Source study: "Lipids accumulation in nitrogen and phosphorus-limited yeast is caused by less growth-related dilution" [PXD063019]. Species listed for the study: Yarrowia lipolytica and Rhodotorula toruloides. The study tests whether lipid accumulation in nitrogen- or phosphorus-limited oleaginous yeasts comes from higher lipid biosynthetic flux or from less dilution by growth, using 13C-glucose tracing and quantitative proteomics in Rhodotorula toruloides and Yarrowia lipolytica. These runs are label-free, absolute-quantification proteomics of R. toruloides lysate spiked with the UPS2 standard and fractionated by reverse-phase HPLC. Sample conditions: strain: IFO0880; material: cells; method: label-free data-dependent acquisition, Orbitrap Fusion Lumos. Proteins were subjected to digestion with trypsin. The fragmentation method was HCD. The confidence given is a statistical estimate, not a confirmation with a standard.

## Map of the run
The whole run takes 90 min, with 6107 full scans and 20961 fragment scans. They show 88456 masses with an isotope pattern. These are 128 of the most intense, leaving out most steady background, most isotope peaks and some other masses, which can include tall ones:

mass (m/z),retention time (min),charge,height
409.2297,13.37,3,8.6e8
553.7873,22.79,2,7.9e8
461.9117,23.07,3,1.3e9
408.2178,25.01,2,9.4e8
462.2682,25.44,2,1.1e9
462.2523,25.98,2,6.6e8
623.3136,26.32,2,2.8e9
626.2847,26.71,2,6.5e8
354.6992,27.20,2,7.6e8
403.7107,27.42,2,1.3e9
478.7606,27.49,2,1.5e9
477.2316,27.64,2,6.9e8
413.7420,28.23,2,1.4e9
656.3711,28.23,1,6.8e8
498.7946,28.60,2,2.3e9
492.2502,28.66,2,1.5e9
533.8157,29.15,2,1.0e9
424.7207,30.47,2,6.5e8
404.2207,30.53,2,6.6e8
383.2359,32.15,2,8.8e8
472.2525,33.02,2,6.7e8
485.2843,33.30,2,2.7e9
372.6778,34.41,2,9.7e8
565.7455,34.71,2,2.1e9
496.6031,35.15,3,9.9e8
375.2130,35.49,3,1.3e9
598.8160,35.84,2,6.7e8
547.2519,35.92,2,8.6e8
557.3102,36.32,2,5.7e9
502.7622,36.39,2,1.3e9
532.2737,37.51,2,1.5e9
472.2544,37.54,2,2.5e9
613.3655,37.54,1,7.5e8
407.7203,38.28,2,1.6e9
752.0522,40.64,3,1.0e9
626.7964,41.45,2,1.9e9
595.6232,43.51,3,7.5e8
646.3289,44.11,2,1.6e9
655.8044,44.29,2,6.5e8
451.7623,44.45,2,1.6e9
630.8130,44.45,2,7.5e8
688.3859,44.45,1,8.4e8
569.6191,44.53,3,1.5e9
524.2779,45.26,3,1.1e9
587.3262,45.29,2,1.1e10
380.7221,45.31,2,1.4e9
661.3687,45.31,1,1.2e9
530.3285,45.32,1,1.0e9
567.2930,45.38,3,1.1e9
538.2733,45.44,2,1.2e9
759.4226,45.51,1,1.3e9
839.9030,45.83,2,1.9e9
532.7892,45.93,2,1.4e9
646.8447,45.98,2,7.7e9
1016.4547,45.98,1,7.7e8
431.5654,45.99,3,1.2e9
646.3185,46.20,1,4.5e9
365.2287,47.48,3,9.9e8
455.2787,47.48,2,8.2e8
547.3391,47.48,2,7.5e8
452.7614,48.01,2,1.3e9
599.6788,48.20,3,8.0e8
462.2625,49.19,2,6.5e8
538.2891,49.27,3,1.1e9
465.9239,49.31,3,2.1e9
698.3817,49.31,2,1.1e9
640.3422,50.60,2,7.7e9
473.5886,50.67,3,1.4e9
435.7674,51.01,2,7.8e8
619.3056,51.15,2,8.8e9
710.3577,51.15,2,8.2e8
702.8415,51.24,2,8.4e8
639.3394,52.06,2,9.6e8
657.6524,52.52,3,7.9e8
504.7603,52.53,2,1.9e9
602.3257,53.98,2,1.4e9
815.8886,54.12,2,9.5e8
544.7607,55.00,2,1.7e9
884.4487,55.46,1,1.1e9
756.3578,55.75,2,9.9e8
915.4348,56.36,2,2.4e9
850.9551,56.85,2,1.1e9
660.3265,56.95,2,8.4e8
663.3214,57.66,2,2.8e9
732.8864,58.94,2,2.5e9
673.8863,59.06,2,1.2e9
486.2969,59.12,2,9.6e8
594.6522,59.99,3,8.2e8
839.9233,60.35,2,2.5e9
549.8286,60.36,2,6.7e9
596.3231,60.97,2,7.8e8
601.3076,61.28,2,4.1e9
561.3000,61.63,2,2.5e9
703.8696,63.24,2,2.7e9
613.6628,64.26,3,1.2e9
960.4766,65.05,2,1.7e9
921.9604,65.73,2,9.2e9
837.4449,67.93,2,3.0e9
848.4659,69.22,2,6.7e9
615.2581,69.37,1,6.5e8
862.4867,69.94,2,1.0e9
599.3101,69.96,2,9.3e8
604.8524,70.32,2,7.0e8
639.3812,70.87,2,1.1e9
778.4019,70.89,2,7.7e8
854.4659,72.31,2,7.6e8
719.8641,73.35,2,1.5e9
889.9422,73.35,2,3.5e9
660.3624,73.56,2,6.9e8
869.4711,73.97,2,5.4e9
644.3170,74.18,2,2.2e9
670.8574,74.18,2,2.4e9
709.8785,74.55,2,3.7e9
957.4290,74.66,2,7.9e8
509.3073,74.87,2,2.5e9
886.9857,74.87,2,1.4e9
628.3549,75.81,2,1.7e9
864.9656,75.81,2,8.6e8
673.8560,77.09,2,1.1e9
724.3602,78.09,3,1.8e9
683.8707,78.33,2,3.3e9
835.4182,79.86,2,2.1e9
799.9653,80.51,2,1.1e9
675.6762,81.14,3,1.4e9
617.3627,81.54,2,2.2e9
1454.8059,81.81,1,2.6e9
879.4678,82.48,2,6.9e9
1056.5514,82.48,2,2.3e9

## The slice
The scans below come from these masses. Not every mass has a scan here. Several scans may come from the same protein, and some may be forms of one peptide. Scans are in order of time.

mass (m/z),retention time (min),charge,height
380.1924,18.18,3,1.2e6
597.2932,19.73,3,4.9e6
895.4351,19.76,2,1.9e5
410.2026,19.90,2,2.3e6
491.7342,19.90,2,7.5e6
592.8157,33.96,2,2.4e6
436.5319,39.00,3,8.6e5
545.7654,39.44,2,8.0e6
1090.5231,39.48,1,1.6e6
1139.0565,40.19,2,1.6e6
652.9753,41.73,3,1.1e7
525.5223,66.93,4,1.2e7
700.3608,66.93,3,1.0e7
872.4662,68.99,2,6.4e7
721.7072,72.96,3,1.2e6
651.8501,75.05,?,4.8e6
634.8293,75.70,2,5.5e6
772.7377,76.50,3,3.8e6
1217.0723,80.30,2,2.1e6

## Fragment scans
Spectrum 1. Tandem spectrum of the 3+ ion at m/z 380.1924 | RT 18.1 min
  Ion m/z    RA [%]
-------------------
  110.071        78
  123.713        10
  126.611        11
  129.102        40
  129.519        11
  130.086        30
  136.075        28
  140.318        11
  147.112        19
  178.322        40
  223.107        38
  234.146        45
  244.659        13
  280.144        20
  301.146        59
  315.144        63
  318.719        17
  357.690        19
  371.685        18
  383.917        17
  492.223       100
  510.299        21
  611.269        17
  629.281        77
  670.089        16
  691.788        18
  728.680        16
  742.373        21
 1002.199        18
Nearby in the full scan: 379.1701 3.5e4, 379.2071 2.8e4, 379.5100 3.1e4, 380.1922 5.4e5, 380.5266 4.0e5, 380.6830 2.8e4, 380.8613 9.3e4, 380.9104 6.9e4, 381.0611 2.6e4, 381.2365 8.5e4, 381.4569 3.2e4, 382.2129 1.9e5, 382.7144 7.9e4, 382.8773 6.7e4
Peptide: RYGDHLYSK
Match probability: 90%
Assignments: 110.071 (imm(H)), 129.102 (y_1-H2O), 130.086 (y_1-NH3), 136.075 (imm(Y)), 147.112 (y_1), 234.146 (y_2), 315.144 (b_5 2+), 371.685 (b_6 2+), 492.223 (b_4), 510.299 (y_4), 611.269 (b_5-H2O), 629.281 (b_5), 742.373 (b_6)

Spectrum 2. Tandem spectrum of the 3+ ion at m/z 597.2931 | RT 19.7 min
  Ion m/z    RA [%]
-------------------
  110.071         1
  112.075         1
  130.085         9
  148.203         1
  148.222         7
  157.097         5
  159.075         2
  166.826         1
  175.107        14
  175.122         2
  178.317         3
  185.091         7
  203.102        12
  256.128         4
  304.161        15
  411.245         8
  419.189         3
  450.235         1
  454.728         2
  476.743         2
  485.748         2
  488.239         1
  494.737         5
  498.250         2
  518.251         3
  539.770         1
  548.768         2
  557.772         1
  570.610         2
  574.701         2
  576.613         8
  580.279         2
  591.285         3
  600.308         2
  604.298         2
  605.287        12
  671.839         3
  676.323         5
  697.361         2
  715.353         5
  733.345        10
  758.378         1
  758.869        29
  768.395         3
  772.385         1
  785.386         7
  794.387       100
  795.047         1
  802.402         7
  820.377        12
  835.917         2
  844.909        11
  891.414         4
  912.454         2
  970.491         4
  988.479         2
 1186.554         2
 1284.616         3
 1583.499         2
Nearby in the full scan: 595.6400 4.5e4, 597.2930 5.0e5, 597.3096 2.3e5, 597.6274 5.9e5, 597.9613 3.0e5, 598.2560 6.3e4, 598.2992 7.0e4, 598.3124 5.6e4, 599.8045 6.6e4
Peptide: TTASSRPTPASGASVDER
Match probability: 99%
Assignments: 159.075 (int AS), 175.107 (a_2), 185.091 (b_2-H2O), 203.102 (b_2), 256.128 (b_3-H2O), 304.161 (y_2), 419.189 (y_3), 450.235 (b_9 2+), 476.743 (b_10-H2O 2+), 485.748 (b_10 2+), 494.737 (y_10 2+), 518.251 (y_4), 548.768 (b_12-H2O 2+), 557.772 (b_12 2+), 591.285 (precursor-H2O 3+), 604.298 (b_6), 605.287 (y_5), 671.839 (y_13 2+), 676.323 (y_6), 715.353 (y_14 2+), 733.345 (y_7), 758.869 (y_15 2+), 794.387 (y_16 2+), 802.402 (b_8), 820.377 (y_8), 844.909 (y_17 2+), 891.414 (y_9), 970.491 (b_10), 1186.554 (y_12)

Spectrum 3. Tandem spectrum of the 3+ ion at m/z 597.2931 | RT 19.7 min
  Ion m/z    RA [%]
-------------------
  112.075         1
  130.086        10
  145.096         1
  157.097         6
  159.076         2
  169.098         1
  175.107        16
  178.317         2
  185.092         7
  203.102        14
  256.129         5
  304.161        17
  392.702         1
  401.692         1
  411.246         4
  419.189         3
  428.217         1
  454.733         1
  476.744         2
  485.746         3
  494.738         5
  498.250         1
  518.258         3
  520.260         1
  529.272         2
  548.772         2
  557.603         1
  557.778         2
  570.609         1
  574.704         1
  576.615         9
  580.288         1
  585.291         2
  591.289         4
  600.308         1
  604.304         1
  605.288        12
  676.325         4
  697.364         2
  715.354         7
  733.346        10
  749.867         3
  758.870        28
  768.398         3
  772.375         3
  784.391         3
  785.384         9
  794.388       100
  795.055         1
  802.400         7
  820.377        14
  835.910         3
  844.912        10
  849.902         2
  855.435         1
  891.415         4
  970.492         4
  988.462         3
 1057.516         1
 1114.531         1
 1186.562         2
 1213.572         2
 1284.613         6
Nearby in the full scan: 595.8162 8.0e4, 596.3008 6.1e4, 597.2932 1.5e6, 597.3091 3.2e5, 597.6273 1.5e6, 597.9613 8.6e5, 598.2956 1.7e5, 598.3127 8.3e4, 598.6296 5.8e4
The same precursor as scan 2 and at about the same time. The peaks in common include that scan's y_8, y_9, y_10 2+, y_12, y_14 2+, y_15 2+, y_16 2+ and y_17 2+.
Peptide: TTASSRPTPASGASVDER
Match probability: 99%
Assignments: 159.076 (int AS), 169.098 (int PA), 175.107 (a_2), 185.092 (b_2-H2O), 203.102 (b_2), 256.129 (b_3-H2O), 304.161 (y_2), 392.702 (b_8-H2O 2+), 419.189 (y_3), 476.744 (b_10-H2O 2+), 485.746 (b_10 2+), 494.738 (y_10 2+), 518.258 (y_4), 520.260 (b_11-H2O 2+), 548.772 (b_12-H2O 2+), 557.778 (b_12 2+), 591.289 (precursor-H2O 3+), 604.304 (b_6), 605.288 (y_5), 676.325 (y_6), 715.354 (y_14 2+), 733.346 (y_7), 749.867 (y_15-H2O 2+), 758.870 (y_15 2+), 784.391 (b_8-H2O), 785.384 (b_8-NH3), 794.388 (y_16 2+), 802.400 (b_8), 820.377 (y_8), 835.910 (y_17-H2O 2+), 844.912 (y_17 2+), 891.415 (y_9), 970.492 (b_10), 988.462 (y_10), 1057.516 (b_11), 1186.562 (y_12)

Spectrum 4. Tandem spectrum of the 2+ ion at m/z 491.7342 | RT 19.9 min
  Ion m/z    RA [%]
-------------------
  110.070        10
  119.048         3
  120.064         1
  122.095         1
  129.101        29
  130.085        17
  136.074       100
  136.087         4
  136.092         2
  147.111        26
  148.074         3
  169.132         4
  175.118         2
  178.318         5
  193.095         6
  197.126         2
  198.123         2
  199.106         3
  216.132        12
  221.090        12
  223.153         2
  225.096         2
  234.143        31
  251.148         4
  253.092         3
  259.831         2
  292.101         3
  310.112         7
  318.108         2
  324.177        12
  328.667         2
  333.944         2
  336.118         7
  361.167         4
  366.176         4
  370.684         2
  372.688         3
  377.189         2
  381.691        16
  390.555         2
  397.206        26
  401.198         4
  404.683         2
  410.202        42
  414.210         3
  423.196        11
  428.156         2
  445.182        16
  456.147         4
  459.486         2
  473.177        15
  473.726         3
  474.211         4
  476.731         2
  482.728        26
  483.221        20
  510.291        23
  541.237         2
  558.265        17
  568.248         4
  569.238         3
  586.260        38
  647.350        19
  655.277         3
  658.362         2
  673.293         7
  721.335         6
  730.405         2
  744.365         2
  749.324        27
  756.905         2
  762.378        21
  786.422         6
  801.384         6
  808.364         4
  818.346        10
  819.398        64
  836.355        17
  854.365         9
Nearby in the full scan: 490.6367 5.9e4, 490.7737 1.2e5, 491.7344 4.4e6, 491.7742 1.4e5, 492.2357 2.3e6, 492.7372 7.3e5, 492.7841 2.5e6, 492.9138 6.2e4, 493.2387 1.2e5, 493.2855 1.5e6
Against scan 1, this peptide measures about 156.10 Da lighter. The peaks in common include scan 1's y_1, y_2 and y_4. Moved by the same mass: scan 1's b_4 to 336.118 (b_3 here), b_5 to 473.177 (b_4 here), b_6 to 586.260 (b_5 here).
Peptide: YGDHLYSK
Match probability: 99%
Assignments: 110.070 (imm(H)), 129.101 (y_1-H2O), 130.085 (y_1-NH3), 136.074 (imm(Y)), 147.111 (y_1), 193.095 (a_2), 216.132 (y_2-H2O), 221.090 (b_2), 223.153 (int HL-CO), 225.096 (int DH-CO), 234.143 (y_2), 251.148 (int HL), 253.092 (int DH), 310.112 (int GDH), 318.108 (b_3-H2O), 324.177 (y_5 2+), 336.118 (b_3), 366.176 (int DHL), 372.688 (y_6-H2O 2+), 381.691 (y_6 2+), 397.206 (y_3), 401.198 (y_7-H2O 2+), 410.202 (y_7 2+), 414.210 (int HLY), 423.196 (int GDHL), 445.182 (a_4), 473.177 (b_4), 482.728 (precursor-H2O 2+), 483.221 (precursor-NH3 2+), 510.291 (y_4), 558.265 (a_5), 568.248 (b_5-H2O), 586.260 (b_5), 647.350 (y_5), 744.365 (y_6-H2O), 749.324 (b_6), 762.378 (y_6), 801.384 (y_7-H2O), 808.364 (a_7), 818.346 (b_7-H2O), 819.398 (y_7), 836.355 (b_7)

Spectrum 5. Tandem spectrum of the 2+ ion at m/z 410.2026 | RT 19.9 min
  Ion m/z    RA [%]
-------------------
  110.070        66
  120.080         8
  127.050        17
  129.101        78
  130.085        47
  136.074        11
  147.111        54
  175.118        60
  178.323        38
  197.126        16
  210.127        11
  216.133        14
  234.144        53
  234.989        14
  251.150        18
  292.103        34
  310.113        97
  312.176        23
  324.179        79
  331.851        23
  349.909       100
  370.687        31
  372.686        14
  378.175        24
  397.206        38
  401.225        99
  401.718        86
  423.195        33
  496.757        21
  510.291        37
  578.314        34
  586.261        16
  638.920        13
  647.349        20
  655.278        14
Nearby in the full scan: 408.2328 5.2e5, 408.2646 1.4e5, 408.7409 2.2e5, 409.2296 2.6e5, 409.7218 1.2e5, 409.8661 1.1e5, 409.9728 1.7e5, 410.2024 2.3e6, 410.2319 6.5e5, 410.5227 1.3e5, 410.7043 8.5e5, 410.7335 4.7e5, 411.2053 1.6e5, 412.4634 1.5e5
Compared with scan 4, the neutral mass is about 163.06 Da lighter. The two peak together, so the shorter may have broken off the longer in the ion source. The peaks in common include that scan's y_1, y_2, y_3, y_4, y_5 and y_5 2+. Moved by the same mass: scan 4's b_4 to 310.113 (b_3 here), b_5 to 423.195 (b_4 here), b_6 to 586.261 (b_5 here).
Peptide: GDHLYSK
Match probability: 99%
Assignments: 110.070 (imm(H)), 129.101 (y_1-H2O), 130.085 (y_1-NH3), 136.074 (imm(Y)), 147.111 (y_1), 216.133 (y_2-H2O), 234.144 (y_2), 251.150 (int HL), 292.103 (b_3-H2O), 310.113 (b_3), 324.179 (y_5 2+), 372.686 (y_6-H2O 2+), 397.206 (y_3), 423.195 (b_4), 510.291 (y_4), 586.261 (b_5), 647.349 (y_5), 655.278 (b_6-H2O)

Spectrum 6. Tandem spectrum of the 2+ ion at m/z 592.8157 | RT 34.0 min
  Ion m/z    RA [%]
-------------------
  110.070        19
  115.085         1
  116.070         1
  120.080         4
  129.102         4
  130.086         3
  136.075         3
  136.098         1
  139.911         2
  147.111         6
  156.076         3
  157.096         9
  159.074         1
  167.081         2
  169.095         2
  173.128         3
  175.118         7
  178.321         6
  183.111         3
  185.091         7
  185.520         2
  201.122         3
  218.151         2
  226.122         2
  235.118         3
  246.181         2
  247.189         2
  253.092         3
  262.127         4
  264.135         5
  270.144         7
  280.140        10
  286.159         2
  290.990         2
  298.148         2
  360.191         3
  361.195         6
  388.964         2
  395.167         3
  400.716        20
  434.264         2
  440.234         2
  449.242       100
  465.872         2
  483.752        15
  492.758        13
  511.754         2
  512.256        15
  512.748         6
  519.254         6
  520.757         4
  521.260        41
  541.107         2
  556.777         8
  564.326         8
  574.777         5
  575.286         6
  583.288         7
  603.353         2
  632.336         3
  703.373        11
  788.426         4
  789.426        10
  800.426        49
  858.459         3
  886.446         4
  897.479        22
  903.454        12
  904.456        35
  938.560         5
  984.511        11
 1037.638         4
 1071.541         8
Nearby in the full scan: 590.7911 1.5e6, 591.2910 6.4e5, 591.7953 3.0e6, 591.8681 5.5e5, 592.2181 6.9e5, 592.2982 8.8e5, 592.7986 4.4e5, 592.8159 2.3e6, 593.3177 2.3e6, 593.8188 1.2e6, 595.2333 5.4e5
Peptide: LSSPPAIEQSR
Match probability: 99%
Assignments: 157.096 (int SP-CO), 167.081 (int SP-H2O), 169.095 (int PA), 173.128 (a_2), 175.118 (y_1), 183.111 (b_2-H2O), 185.091 (int SP), 201.122 (b_2), 270.144 (b_3-H2O), 400.716 (y_7 2+), 440.234 (y_8-H2O 2+), 449.242 (y_8 2+), 483.752 (y_9-H2O 2+), 492.758 (y_9 2+), 519.254 (y_4), 632.336 (y_5), 703.373 (y_6), 800.426 (y_7), 897.479 (y_8), 984.511 (y_9), 1071.541 (y_10)

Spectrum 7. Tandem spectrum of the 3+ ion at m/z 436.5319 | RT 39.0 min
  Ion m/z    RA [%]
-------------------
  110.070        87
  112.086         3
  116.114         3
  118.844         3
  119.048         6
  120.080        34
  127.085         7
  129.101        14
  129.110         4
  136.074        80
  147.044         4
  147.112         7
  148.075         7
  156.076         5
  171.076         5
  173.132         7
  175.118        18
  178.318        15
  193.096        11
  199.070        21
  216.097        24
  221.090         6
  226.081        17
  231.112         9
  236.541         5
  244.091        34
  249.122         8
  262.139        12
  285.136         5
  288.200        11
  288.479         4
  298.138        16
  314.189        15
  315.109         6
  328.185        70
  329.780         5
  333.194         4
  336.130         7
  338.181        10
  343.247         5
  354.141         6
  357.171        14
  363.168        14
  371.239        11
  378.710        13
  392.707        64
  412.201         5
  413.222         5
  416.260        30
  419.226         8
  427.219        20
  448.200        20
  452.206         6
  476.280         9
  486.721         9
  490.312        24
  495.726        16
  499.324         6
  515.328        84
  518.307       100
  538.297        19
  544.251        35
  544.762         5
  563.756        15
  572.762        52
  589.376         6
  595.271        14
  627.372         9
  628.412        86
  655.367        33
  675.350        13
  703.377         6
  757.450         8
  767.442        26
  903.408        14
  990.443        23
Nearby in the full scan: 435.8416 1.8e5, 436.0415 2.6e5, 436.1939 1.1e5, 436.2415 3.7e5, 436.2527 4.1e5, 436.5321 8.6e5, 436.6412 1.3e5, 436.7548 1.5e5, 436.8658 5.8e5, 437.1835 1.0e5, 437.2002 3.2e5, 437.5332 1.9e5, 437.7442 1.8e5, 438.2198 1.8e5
Peptide: YGPSC[Nethylmaleimide]HSLYR
Match probability: 99%
Assignments: 110.070 (imm(H)), 112.086 (imm(R-NH3)), 136.074 (imm(Y)), 175.118 (y_1), 193.096 (a_2), 221.090 (b_2), 338.181 (y_2), 363.168 (y_8 3+), 452.206 (y_6 2+), 486.721 (y_7-H2O 2+), 495.726 (y_7 2+), 538.297 (y_4), 544.251 (y_8 2+), 563.756 (y_9-H2O 2+), 572.762 (y_9 2+), 675.350 (y_5), 903.408 (y_6), 990.443 (y_7)

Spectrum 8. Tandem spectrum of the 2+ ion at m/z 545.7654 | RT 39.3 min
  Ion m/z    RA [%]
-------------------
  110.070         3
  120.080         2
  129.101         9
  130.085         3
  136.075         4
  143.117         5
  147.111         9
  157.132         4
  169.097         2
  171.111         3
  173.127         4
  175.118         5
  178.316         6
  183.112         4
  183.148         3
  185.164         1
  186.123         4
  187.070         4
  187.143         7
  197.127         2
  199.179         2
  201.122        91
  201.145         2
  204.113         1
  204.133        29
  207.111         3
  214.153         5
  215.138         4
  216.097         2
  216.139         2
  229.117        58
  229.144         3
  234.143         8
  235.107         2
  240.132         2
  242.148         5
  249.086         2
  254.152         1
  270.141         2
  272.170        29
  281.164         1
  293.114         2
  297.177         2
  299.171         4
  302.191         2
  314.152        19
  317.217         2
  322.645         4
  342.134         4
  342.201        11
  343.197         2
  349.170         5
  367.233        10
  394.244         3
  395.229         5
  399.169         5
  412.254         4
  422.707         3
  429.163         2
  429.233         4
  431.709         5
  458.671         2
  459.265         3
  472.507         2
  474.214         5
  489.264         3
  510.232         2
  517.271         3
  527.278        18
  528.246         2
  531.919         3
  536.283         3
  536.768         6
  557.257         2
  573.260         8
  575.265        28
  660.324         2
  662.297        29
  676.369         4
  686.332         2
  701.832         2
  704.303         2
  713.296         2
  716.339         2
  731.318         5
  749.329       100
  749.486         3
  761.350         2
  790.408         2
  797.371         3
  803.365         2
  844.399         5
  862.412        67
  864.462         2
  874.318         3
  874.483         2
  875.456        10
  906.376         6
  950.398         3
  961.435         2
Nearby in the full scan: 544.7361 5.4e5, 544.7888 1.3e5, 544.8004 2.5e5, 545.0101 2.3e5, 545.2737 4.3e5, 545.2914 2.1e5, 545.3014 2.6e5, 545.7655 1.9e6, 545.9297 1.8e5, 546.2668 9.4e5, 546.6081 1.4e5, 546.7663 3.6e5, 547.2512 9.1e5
Peptide: DLLSSPEDSK
Match probability: 99%
Assignments: 129.101 (y_1-H2O), 130.085 (y_1-NH3), 147.111 (y_1), 201.122 (a_2), 229.117 (b_2), 234.143 (y_2), 322.645 (y_6-H2O 2+), 342.201 (b_3), 349.170 (y_3), 422.707 (y_8-H2O 2+), 429.233 (b_4), 431.709 (y_8 2+), 557.257 (y_5-H2O), 575.265 (y_5), 662.297 (y_6), 731.318 (y_7-H2O), 749.329 (y_7), 844.399 (y_8-H2O), 862.412 (y_8)

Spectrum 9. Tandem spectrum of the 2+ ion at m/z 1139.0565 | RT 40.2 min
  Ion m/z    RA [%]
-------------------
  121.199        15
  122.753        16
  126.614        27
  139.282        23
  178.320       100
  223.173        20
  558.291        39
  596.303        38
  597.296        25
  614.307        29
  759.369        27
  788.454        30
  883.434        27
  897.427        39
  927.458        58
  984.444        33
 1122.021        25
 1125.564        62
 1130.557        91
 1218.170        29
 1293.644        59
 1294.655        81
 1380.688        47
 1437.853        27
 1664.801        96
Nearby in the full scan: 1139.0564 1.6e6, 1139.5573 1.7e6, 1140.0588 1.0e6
Peptide: not identified

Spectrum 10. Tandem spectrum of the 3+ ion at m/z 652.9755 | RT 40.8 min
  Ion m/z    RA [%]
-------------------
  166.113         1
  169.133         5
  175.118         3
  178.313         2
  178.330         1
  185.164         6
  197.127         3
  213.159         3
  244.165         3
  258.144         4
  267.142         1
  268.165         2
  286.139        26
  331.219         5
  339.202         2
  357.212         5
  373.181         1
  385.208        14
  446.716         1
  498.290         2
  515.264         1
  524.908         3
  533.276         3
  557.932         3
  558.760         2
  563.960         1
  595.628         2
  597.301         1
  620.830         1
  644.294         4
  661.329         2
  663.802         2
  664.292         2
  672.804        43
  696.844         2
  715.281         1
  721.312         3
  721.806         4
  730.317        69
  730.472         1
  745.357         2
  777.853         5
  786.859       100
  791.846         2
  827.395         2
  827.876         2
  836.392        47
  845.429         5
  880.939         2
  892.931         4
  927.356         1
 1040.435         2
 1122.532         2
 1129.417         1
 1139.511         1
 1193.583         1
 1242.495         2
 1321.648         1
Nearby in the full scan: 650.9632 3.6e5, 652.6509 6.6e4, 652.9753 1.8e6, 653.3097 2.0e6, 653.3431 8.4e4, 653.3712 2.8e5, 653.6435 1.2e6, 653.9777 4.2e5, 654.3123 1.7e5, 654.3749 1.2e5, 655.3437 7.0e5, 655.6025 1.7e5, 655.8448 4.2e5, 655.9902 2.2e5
Peptide: no peptide assigned

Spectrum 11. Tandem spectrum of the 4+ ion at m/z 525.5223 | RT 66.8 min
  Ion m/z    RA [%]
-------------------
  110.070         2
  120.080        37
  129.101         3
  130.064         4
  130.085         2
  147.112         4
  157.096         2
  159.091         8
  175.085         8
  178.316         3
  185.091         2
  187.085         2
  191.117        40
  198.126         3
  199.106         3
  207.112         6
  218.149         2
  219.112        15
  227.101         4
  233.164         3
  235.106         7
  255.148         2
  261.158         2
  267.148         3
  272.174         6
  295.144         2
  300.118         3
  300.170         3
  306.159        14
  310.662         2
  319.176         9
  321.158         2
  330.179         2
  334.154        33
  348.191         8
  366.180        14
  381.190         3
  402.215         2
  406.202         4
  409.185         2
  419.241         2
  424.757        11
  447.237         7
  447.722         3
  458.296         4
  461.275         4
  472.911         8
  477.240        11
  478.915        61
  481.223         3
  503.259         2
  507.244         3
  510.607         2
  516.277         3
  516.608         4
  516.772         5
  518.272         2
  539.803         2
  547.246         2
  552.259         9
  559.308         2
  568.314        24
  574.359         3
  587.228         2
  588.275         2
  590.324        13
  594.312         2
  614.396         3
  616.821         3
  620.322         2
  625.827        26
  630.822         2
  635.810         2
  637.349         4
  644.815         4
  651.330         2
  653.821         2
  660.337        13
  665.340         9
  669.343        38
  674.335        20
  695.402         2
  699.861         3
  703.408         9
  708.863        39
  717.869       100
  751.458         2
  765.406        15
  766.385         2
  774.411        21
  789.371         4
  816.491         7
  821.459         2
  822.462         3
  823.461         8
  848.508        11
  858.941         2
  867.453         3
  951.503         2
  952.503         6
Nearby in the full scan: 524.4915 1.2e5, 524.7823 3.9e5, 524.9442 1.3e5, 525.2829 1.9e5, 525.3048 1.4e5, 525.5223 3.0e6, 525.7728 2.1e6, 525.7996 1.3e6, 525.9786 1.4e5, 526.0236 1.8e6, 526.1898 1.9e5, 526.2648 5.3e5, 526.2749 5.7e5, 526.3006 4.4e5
Peptide: AFFWLPSDGTEPHRPTIK
Match probability: 99%
Assignments: 110.070 (imm(H)), 120.080 (imm(F)), 129.101 (y_1-H2O), 130.085 (y_1-NH3), 147.112 (y_1), 157.096 (int PS-CO), 159.091 (imm(W)), 185.091 (int PS), 191.117 (a_2), 199.106 (int PT), 219.112 (b_2), 227.101 (int EP), 267.148 (int FF-CO), 272.174 (int WL-CO), 295.144 (int FF), 300.118 (int PSD), 300.170 (int WL), 306.159 (int FW-CO), 334.154 (int FW), 366.180 (b_3), 424.757 (y_7 2+), 447.237 (int FWL), 458.296 (y_4), 478.915 (y_13 3+), 481.223 (int FFW), 516.608 (y_14 3+), 539.803 (y_9 2+), 552.259 (b_4), 559.308 (y_10-H2O 2+), 568.314 (y_10 2+), 587.228 (int PSDGTE), 614.396 (y_5), 616.821 (y_11-H2O 2+), 625.827 (y_11 2+), 637.349 (a_5), 660.337 (y_12-H2O 2+), 665.340 (b_5), 669.343 (y_12 2+), 708.863 (y_13-H2O 2+), 717.869 (y_13 2+), 751.458 (y_6), 765.406 (y_14-H2O 2+), 774.411 (y_14 2+), 848.508 (y_7), 858.941 (y_15-NH3 2+), 867.453 (y_15 2+)
Further peaks fit a co-eluting peptide: SFLLLASGSR, charge 2, m/z 525.80; its peaks: 235.106 (b_2), 348.191 (b_3), 406.202 (y_4), 461.275 (b_4), 477.240 (y_5), 574.359 (b_5), 590.324 (y_6), 703.408 (y_7), 816.491 (y_8)

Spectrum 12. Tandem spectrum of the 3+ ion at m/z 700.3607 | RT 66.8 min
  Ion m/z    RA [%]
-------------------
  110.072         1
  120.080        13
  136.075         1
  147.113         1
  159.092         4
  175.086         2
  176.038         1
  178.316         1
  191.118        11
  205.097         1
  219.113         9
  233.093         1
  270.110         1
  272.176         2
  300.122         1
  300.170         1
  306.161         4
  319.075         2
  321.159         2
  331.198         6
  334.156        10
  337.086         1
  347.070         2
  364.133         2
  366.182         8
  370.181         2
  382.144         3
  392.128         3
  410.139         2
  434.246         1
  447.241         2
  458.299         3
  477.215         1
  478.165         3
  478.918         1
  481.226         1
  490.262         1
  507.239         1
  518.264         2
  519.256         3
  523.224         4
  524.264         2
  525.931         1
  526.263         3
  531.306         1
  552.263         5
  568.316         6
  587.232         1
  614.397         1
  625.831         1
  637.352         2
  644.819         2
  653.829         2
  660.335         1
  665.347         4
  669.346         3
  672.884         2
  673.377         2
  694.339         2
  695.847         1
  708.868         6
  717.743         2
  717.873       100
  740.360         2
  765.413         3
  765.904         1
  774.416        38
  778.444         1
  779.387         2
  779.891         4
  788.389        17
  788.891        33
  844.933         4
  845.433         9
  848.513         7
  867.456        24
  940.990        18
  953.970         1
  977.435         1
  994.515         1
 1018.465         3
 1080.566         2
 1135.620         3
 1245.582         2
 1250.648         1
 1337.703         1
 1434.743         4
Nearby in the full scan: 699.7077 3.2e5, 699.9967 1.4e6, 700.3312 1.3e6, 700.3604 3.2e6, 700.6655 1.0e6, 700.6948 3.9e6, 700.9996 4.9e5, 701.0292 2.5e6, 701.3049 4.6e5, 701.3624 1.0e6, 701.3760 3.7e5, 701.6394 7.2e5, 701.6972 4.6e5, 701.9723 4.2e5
Same neutral mass as scan 11, at another charge and at about the same time. Shared peaks include scan 11's y_5, y_7, y_10 2+, y_11 2+, y_12 2+, y_13 2+, y_14 2+ and y_15 2+.
Peptide: AFFWLPSDGTEPHRPTIK
Match probability: 99%
Assignments: 110.072 (imm(H)), 120.080 (imm(F)), 147.113 (y_1), 159.092 (imm(W)), 191.118 (a_2), 219.113 (b_2), 272.176 (int WL-CO), 300.122 (int PSD), 300.170 (int WL), 306.161 (int FW-CO), 334.156 (int FW), 366.182 (b_3), 447.241 (int FWL), 458.299 (y_4), 481.226 (int FFW), 524.264 (a_4), 552.263 (b_4), 568.316 (y_10 2+), 587.232 (int PSDGTE), 614.397 (y_5), 625.831 (y_11 2+), 637.352 (a_5), 660.335 (y_12-H2O 2+), 665.347 (b_5), 669.346 (y_12 2+), 708.868 (y_13-H2O 2+), 717.873 (y_13 2+), 765.413 (y_14-H2O 2+), 765.904 (y_14-NH3 2+), 774.416 (y_14 2+), 848.513 (y_7), 867.456 (y_15 2+), 940.990 (y_16 2+), 1135.620 (y_10), 1250.648 (y_11), 1434.743 (y_13)

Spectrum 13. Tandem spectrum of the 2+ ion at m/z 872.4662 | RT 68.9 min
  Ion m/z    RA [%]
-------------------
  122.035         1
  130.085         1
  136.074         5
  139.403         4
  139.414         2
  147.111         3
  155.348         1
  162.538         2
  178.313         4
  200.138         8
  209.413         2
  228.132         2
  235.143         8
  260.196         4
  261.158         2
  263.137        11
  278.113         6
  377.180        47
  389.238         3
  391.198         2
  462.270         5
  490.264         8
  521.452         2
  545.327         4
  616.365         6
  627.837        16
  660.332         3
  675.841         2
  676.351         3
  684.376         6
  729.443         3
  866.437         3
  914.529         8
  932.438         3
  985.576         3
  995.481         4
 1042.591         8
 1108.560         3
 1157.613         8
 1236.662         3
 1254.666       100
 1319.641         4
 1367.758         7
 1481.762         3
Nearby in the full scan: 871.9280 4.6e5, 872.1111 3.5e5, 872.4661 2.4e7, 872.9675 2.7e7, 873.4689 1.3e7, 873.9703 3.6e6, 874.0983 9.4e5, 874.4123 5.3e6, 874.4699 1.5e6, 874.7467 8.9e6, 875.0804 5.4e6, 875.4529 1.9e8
Peptide: VYNLPDGAGQLAGVEIK
Match probability: 99%
Assignments: 130.085 (y_1-NH3), 136.074 (imm(Y)), 147.111 (y_1), 200.138 (int NL-CO), 228.132 (int NL), 235.143 (a_2), 260.196 (y_2), 263.137 (b_2), 278.113 (int YN), 377.180 (b_3), 389.238 (y_3), 391.198 (int YNL), 462.270 (a_4), 490.264 (b_4), 545.327 (y_5), 616.365 (y_6), 627.837 (y_13 2+), 684.376 (y_14 2+), 729.443 (y_7), 914.529 (y_9), 985.576 (y_10), 1042.591 (y_11), 1157.613 (y_12), 1236.662 (y_13-H2O), 1254.666 (y_13), 1367.758 (y_14)

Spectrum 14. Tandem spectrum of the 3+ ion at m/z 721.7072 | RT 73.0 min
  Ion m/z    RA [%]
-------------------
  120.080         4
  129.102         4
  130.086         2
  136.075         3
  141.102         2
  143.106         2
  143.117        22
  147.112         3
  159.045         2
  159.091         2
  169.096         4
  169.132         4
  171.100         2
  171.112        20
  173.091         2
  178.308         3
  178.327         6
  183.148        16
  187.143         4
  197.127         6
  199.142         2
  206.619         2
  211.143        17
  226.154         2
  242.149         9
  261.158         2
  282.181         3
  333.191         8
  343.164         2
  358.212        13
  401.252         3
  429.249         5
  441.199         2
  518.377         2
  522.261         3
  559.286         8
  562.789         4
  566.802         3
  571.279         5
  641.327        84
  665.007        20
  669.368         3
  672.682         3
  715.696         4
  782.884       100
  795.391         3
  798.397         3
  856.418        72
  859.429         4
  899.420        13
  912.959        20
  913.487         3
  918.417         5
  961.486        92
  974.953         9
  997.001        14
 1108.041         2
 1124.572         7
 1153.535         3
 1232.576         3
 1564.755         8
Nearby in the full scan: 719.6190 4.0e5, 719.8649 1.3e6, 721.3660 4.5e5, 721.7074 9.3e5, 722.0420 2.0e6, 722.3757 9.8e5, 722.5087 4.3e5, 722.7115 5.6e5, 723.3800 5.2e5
Peptide: GLAPLFPVDEPKPNEPEWK
Match probability: 99%
Assignments: 120.080 (imm(F)), 129.102 (y_1-H2O), 130.086 (y_1-NH3), 141.102 (int AP-CO), 143.117 (a_2), 147.112 (y_1), 159.091 (imm(W)), 169.096 (int AP), 169.132 (int PV-CO), 171.112 (b_2), 183.148 (int PL-CO), 197.127 (int PV), 211.143 (int PL), 226.154 (int PK), 242.149 (b_3), 261.158 (int LF), 282.181 (int LAP), 333.191 (y_2), 358.212 (int PLF), 429.249 (int APLF), 441.199 (int PVDE), 559.286 (y_4), 562.789 (y_9 2+), 641.327 (y_16 3+), 665.007 (y_17 3+), 715.696 (precursor-H2O 3+), 782.884 (y_13 2+), 856.418 (y_14 2+), 899.420 (y_7), 912.959 (y_15 2+), 961.486 (y_16 2+), 997.001 (y_17 2+), 1124.572 (y_9), 1564.755 (y_13)

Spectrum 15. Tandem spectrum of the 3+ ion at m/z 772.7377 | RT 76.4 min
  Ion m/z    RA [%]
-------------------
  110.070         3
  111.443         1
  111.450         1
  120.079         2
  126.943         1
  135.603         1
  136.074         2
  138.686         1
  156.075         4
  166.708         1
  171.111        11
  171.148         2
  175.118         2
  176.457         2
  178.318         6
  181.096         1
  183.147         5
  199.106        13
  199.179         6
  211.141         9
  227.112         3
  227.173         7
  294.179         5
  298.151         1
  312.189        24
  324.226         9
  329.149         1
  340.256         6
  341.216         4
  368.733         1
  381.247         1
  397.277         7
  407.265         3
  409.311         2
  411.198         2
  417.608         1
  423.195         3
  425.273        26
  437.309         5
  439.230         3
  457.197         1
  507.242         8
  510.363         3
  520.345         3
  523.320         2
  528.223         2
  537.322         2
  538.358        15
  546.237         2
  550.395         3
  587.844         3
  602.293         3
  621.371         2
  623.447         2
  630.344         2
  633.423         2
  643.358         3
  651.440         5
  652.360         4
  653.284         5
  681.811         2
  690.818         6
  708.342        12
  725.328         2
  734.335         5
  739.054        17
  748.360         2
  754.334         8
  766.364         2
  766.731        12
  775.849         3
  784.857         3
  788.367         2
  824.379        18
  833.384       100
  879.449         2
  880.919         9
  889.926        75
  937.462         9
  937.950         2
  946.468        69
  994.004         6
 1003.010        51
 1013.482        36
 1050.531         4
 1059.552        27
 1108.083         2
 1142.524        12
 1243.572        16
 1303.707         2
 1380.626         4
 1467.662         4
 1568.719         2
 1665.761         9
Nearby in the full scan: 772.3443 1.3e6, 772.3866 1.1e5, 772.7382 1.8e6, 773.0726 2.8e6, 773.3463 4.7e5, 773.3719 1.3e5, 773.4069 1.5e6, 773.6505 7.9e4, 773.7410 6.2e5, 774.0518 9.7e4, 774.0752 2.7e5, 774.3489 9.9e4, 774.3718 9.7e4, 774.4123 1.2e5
Peptide: TPLLILPTSHTEPQWYYTR
Match probability: 99%
Assignments: 110.070 (imm(H)), 136.074 (imm(Y)), 171.111 (a_2), 175.118 (y_1), 181.096 (b_2-H2O), 183.147 (int PL-CO), 199.106 (b_2), 199.179 (int LL-CO), 211.141 (int PL), 227.173 (int LL), 294.179 (b_3-H2O), 312.189 (b_3), 324.226 (int PLL), 340.256 (int LLI), 397.277 (a_4), 407.265 (b_4-H2O), 423.195 (int PTSH), 425.273 (b_4), 437.309 (int PLLI), 439.230 (y_3), 507.242 (y_7 2+), 510.363 (a_5), 520.345 (b_5-H2O), 537.322 (b_10 2+), 538.358 (b_5), 550.395 (int PLLIL), 587.844 (b_11 2+), 602.293 (y_4), 623.447 (a_6), 643.358 (b_12-H2O 2+), 651.440 (b_6), 652.360 (b_12 2+), 653.284 (int PTSHTE), 681.811 (y_10-H2O 2+), 690.818 (y_10 2+), 725.328 (y_11-H2O 2+), 734.335 (y_11 2+), 739.054 (y_18 3+), 766.731 (precursor-H2O 3+), 775.849 (y_12-H2O 2+), 784.857 (y_12 2+), 788.367 (y_5), 824.379 (y_13-H2O 2+), 833.384 (y_13 2+), 880.919 (y_14-H2O 2+), 889.926 (y_14 2+), 937.462 (y_15-H2O 2+), 937.950 (y_15-NH3 2+), 946.468 (y_15 2+), 994.004 (y_16-H2O 2+), 1003.010 (y_16 2+), 1013.482 (y_7), 1059.552 (y_17 2+), 1108.083 (y_18 2+), 1142.524 (y_8), 1243.572 (y_9), 1380.626 (y_10), 1467.662 (y_11), 1568.719 (y_12), 1665.761 (y_13)

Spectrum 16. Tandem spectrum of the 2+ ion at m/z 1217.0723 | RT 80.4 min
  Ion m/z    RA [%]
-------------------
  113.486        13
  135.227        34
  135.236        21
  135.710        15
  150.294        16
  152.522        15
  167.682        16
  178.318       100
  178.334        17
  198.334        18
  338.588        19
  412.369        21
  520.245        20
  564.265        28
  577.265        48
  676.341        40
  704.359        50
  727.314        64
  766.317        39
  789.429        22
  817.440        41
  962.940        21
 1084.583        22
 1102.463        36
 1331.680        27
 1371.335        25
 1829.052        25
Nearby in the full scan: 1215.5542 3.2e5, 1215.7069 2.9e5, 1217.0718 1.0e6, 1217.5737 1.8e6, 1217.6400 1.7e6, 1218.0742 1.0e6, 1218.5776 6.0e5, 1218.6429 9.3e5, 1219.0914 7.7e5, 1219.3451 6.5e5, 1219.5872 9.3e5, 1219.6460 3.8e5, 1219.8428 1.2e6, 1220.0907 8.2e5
Peptide: C[Nethylmaleimide]RDQVPYDETQALLVC[Nethylmaleimide]TTK
Match probability: 90%
Assignments: 577.265 (y_4), 676.341 (y_5), 727.314 (b_5), 766.317 (b_12 2+), 789.429 (y_6), 1084.583 (y_9-NH3), 1102.463 (b_8), 1331.680 (y_11)

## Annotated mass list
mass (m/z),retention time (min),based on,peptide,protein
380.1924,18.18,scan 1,RYGDHLYSK,Vacuolar membrane protein (A0A511KNS4)
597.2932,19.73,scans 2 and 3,TTASSRPTPASGASVDER,a variant or close relative of Vacuolar membrane protein (A0A511KNS4)
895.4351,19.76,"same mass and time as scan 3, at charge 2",TTASSRPTPASGASVDER,a variant or close relative of Vacuolar membrane protein (A0A511KNS4)
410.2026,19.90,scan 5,GDHLYSK,Vacuolar membrane protein (A0A511KNS4)
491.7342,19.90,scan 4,YGDHLYSK,Vacuolar membrane protein (A0A511KNS4)
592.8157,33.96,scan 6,LSSPPAIEQSR,Proteophosphoglycan 5 (A0A0K3CDY4)
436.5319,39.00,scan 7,YGPSC[Nethylmaleimide]HSLYR,Vacuolar membrane protein (A0A511KNS4)
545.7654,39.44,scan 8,DLLSSPEDSK,RHTO0S08e05358g1_1 (A0A061B1G5)
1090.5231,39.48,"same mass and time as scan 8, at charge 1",DLLSSPEDSK,RHTO0S08e05358g1_1 (A0A061B1G5)
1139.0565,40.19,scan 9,unlabelled,-
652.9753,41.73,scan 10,unlabelled,-
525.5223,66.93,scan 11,AFFWLPSDGTEPHRPTIK,RHTO0S08e05358g1_1 (A0A061B1G5)
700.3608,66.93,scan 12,AFFWLPSDGTEPHRPTIK,RHTO0S08e05358g1_1 (A0A061B1G5)
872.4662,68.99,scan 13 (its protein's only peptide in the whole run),VYNLPDGAGQLAGVEIK,Uncharacterized protein (A0A2T0AGV3) (rests on one peptide)
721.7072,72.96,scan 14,GLAPLFPVDEPKPNEPEWK,"Required for respiratory growth protein 9, mitochondrial (A0A0K3CS48)"
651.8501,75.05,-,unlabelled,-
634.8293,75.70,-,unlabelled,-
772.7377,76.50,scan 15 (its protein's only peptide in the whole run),TPLLILPTSHTEPQWYYTR,Cyclin-like protein (A0A2T0A7S4) (rests on one peptide)
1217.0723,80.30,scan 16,C[Nethylmaleimide]RDQVPYDETQALLVC[Nethylmaleimide]TTK,a variant or close relative of Vacuolar membrane protein (A0A511KNS4)

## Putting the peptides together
- Scans 1, 2, 3, 4, 5, 7 and 16: 6 peptides of Vacuolar membrane protein (Rt10032_c18g6037, A0A511KNS4) or of its close relatives.
- Scans 8, 11 and 12: 2 peptides of RHTO0S08e05358g1_1 (RHTO0S_08e05358g, A0A061B1G5). These scans cover residues 126-153 of its 236 residues.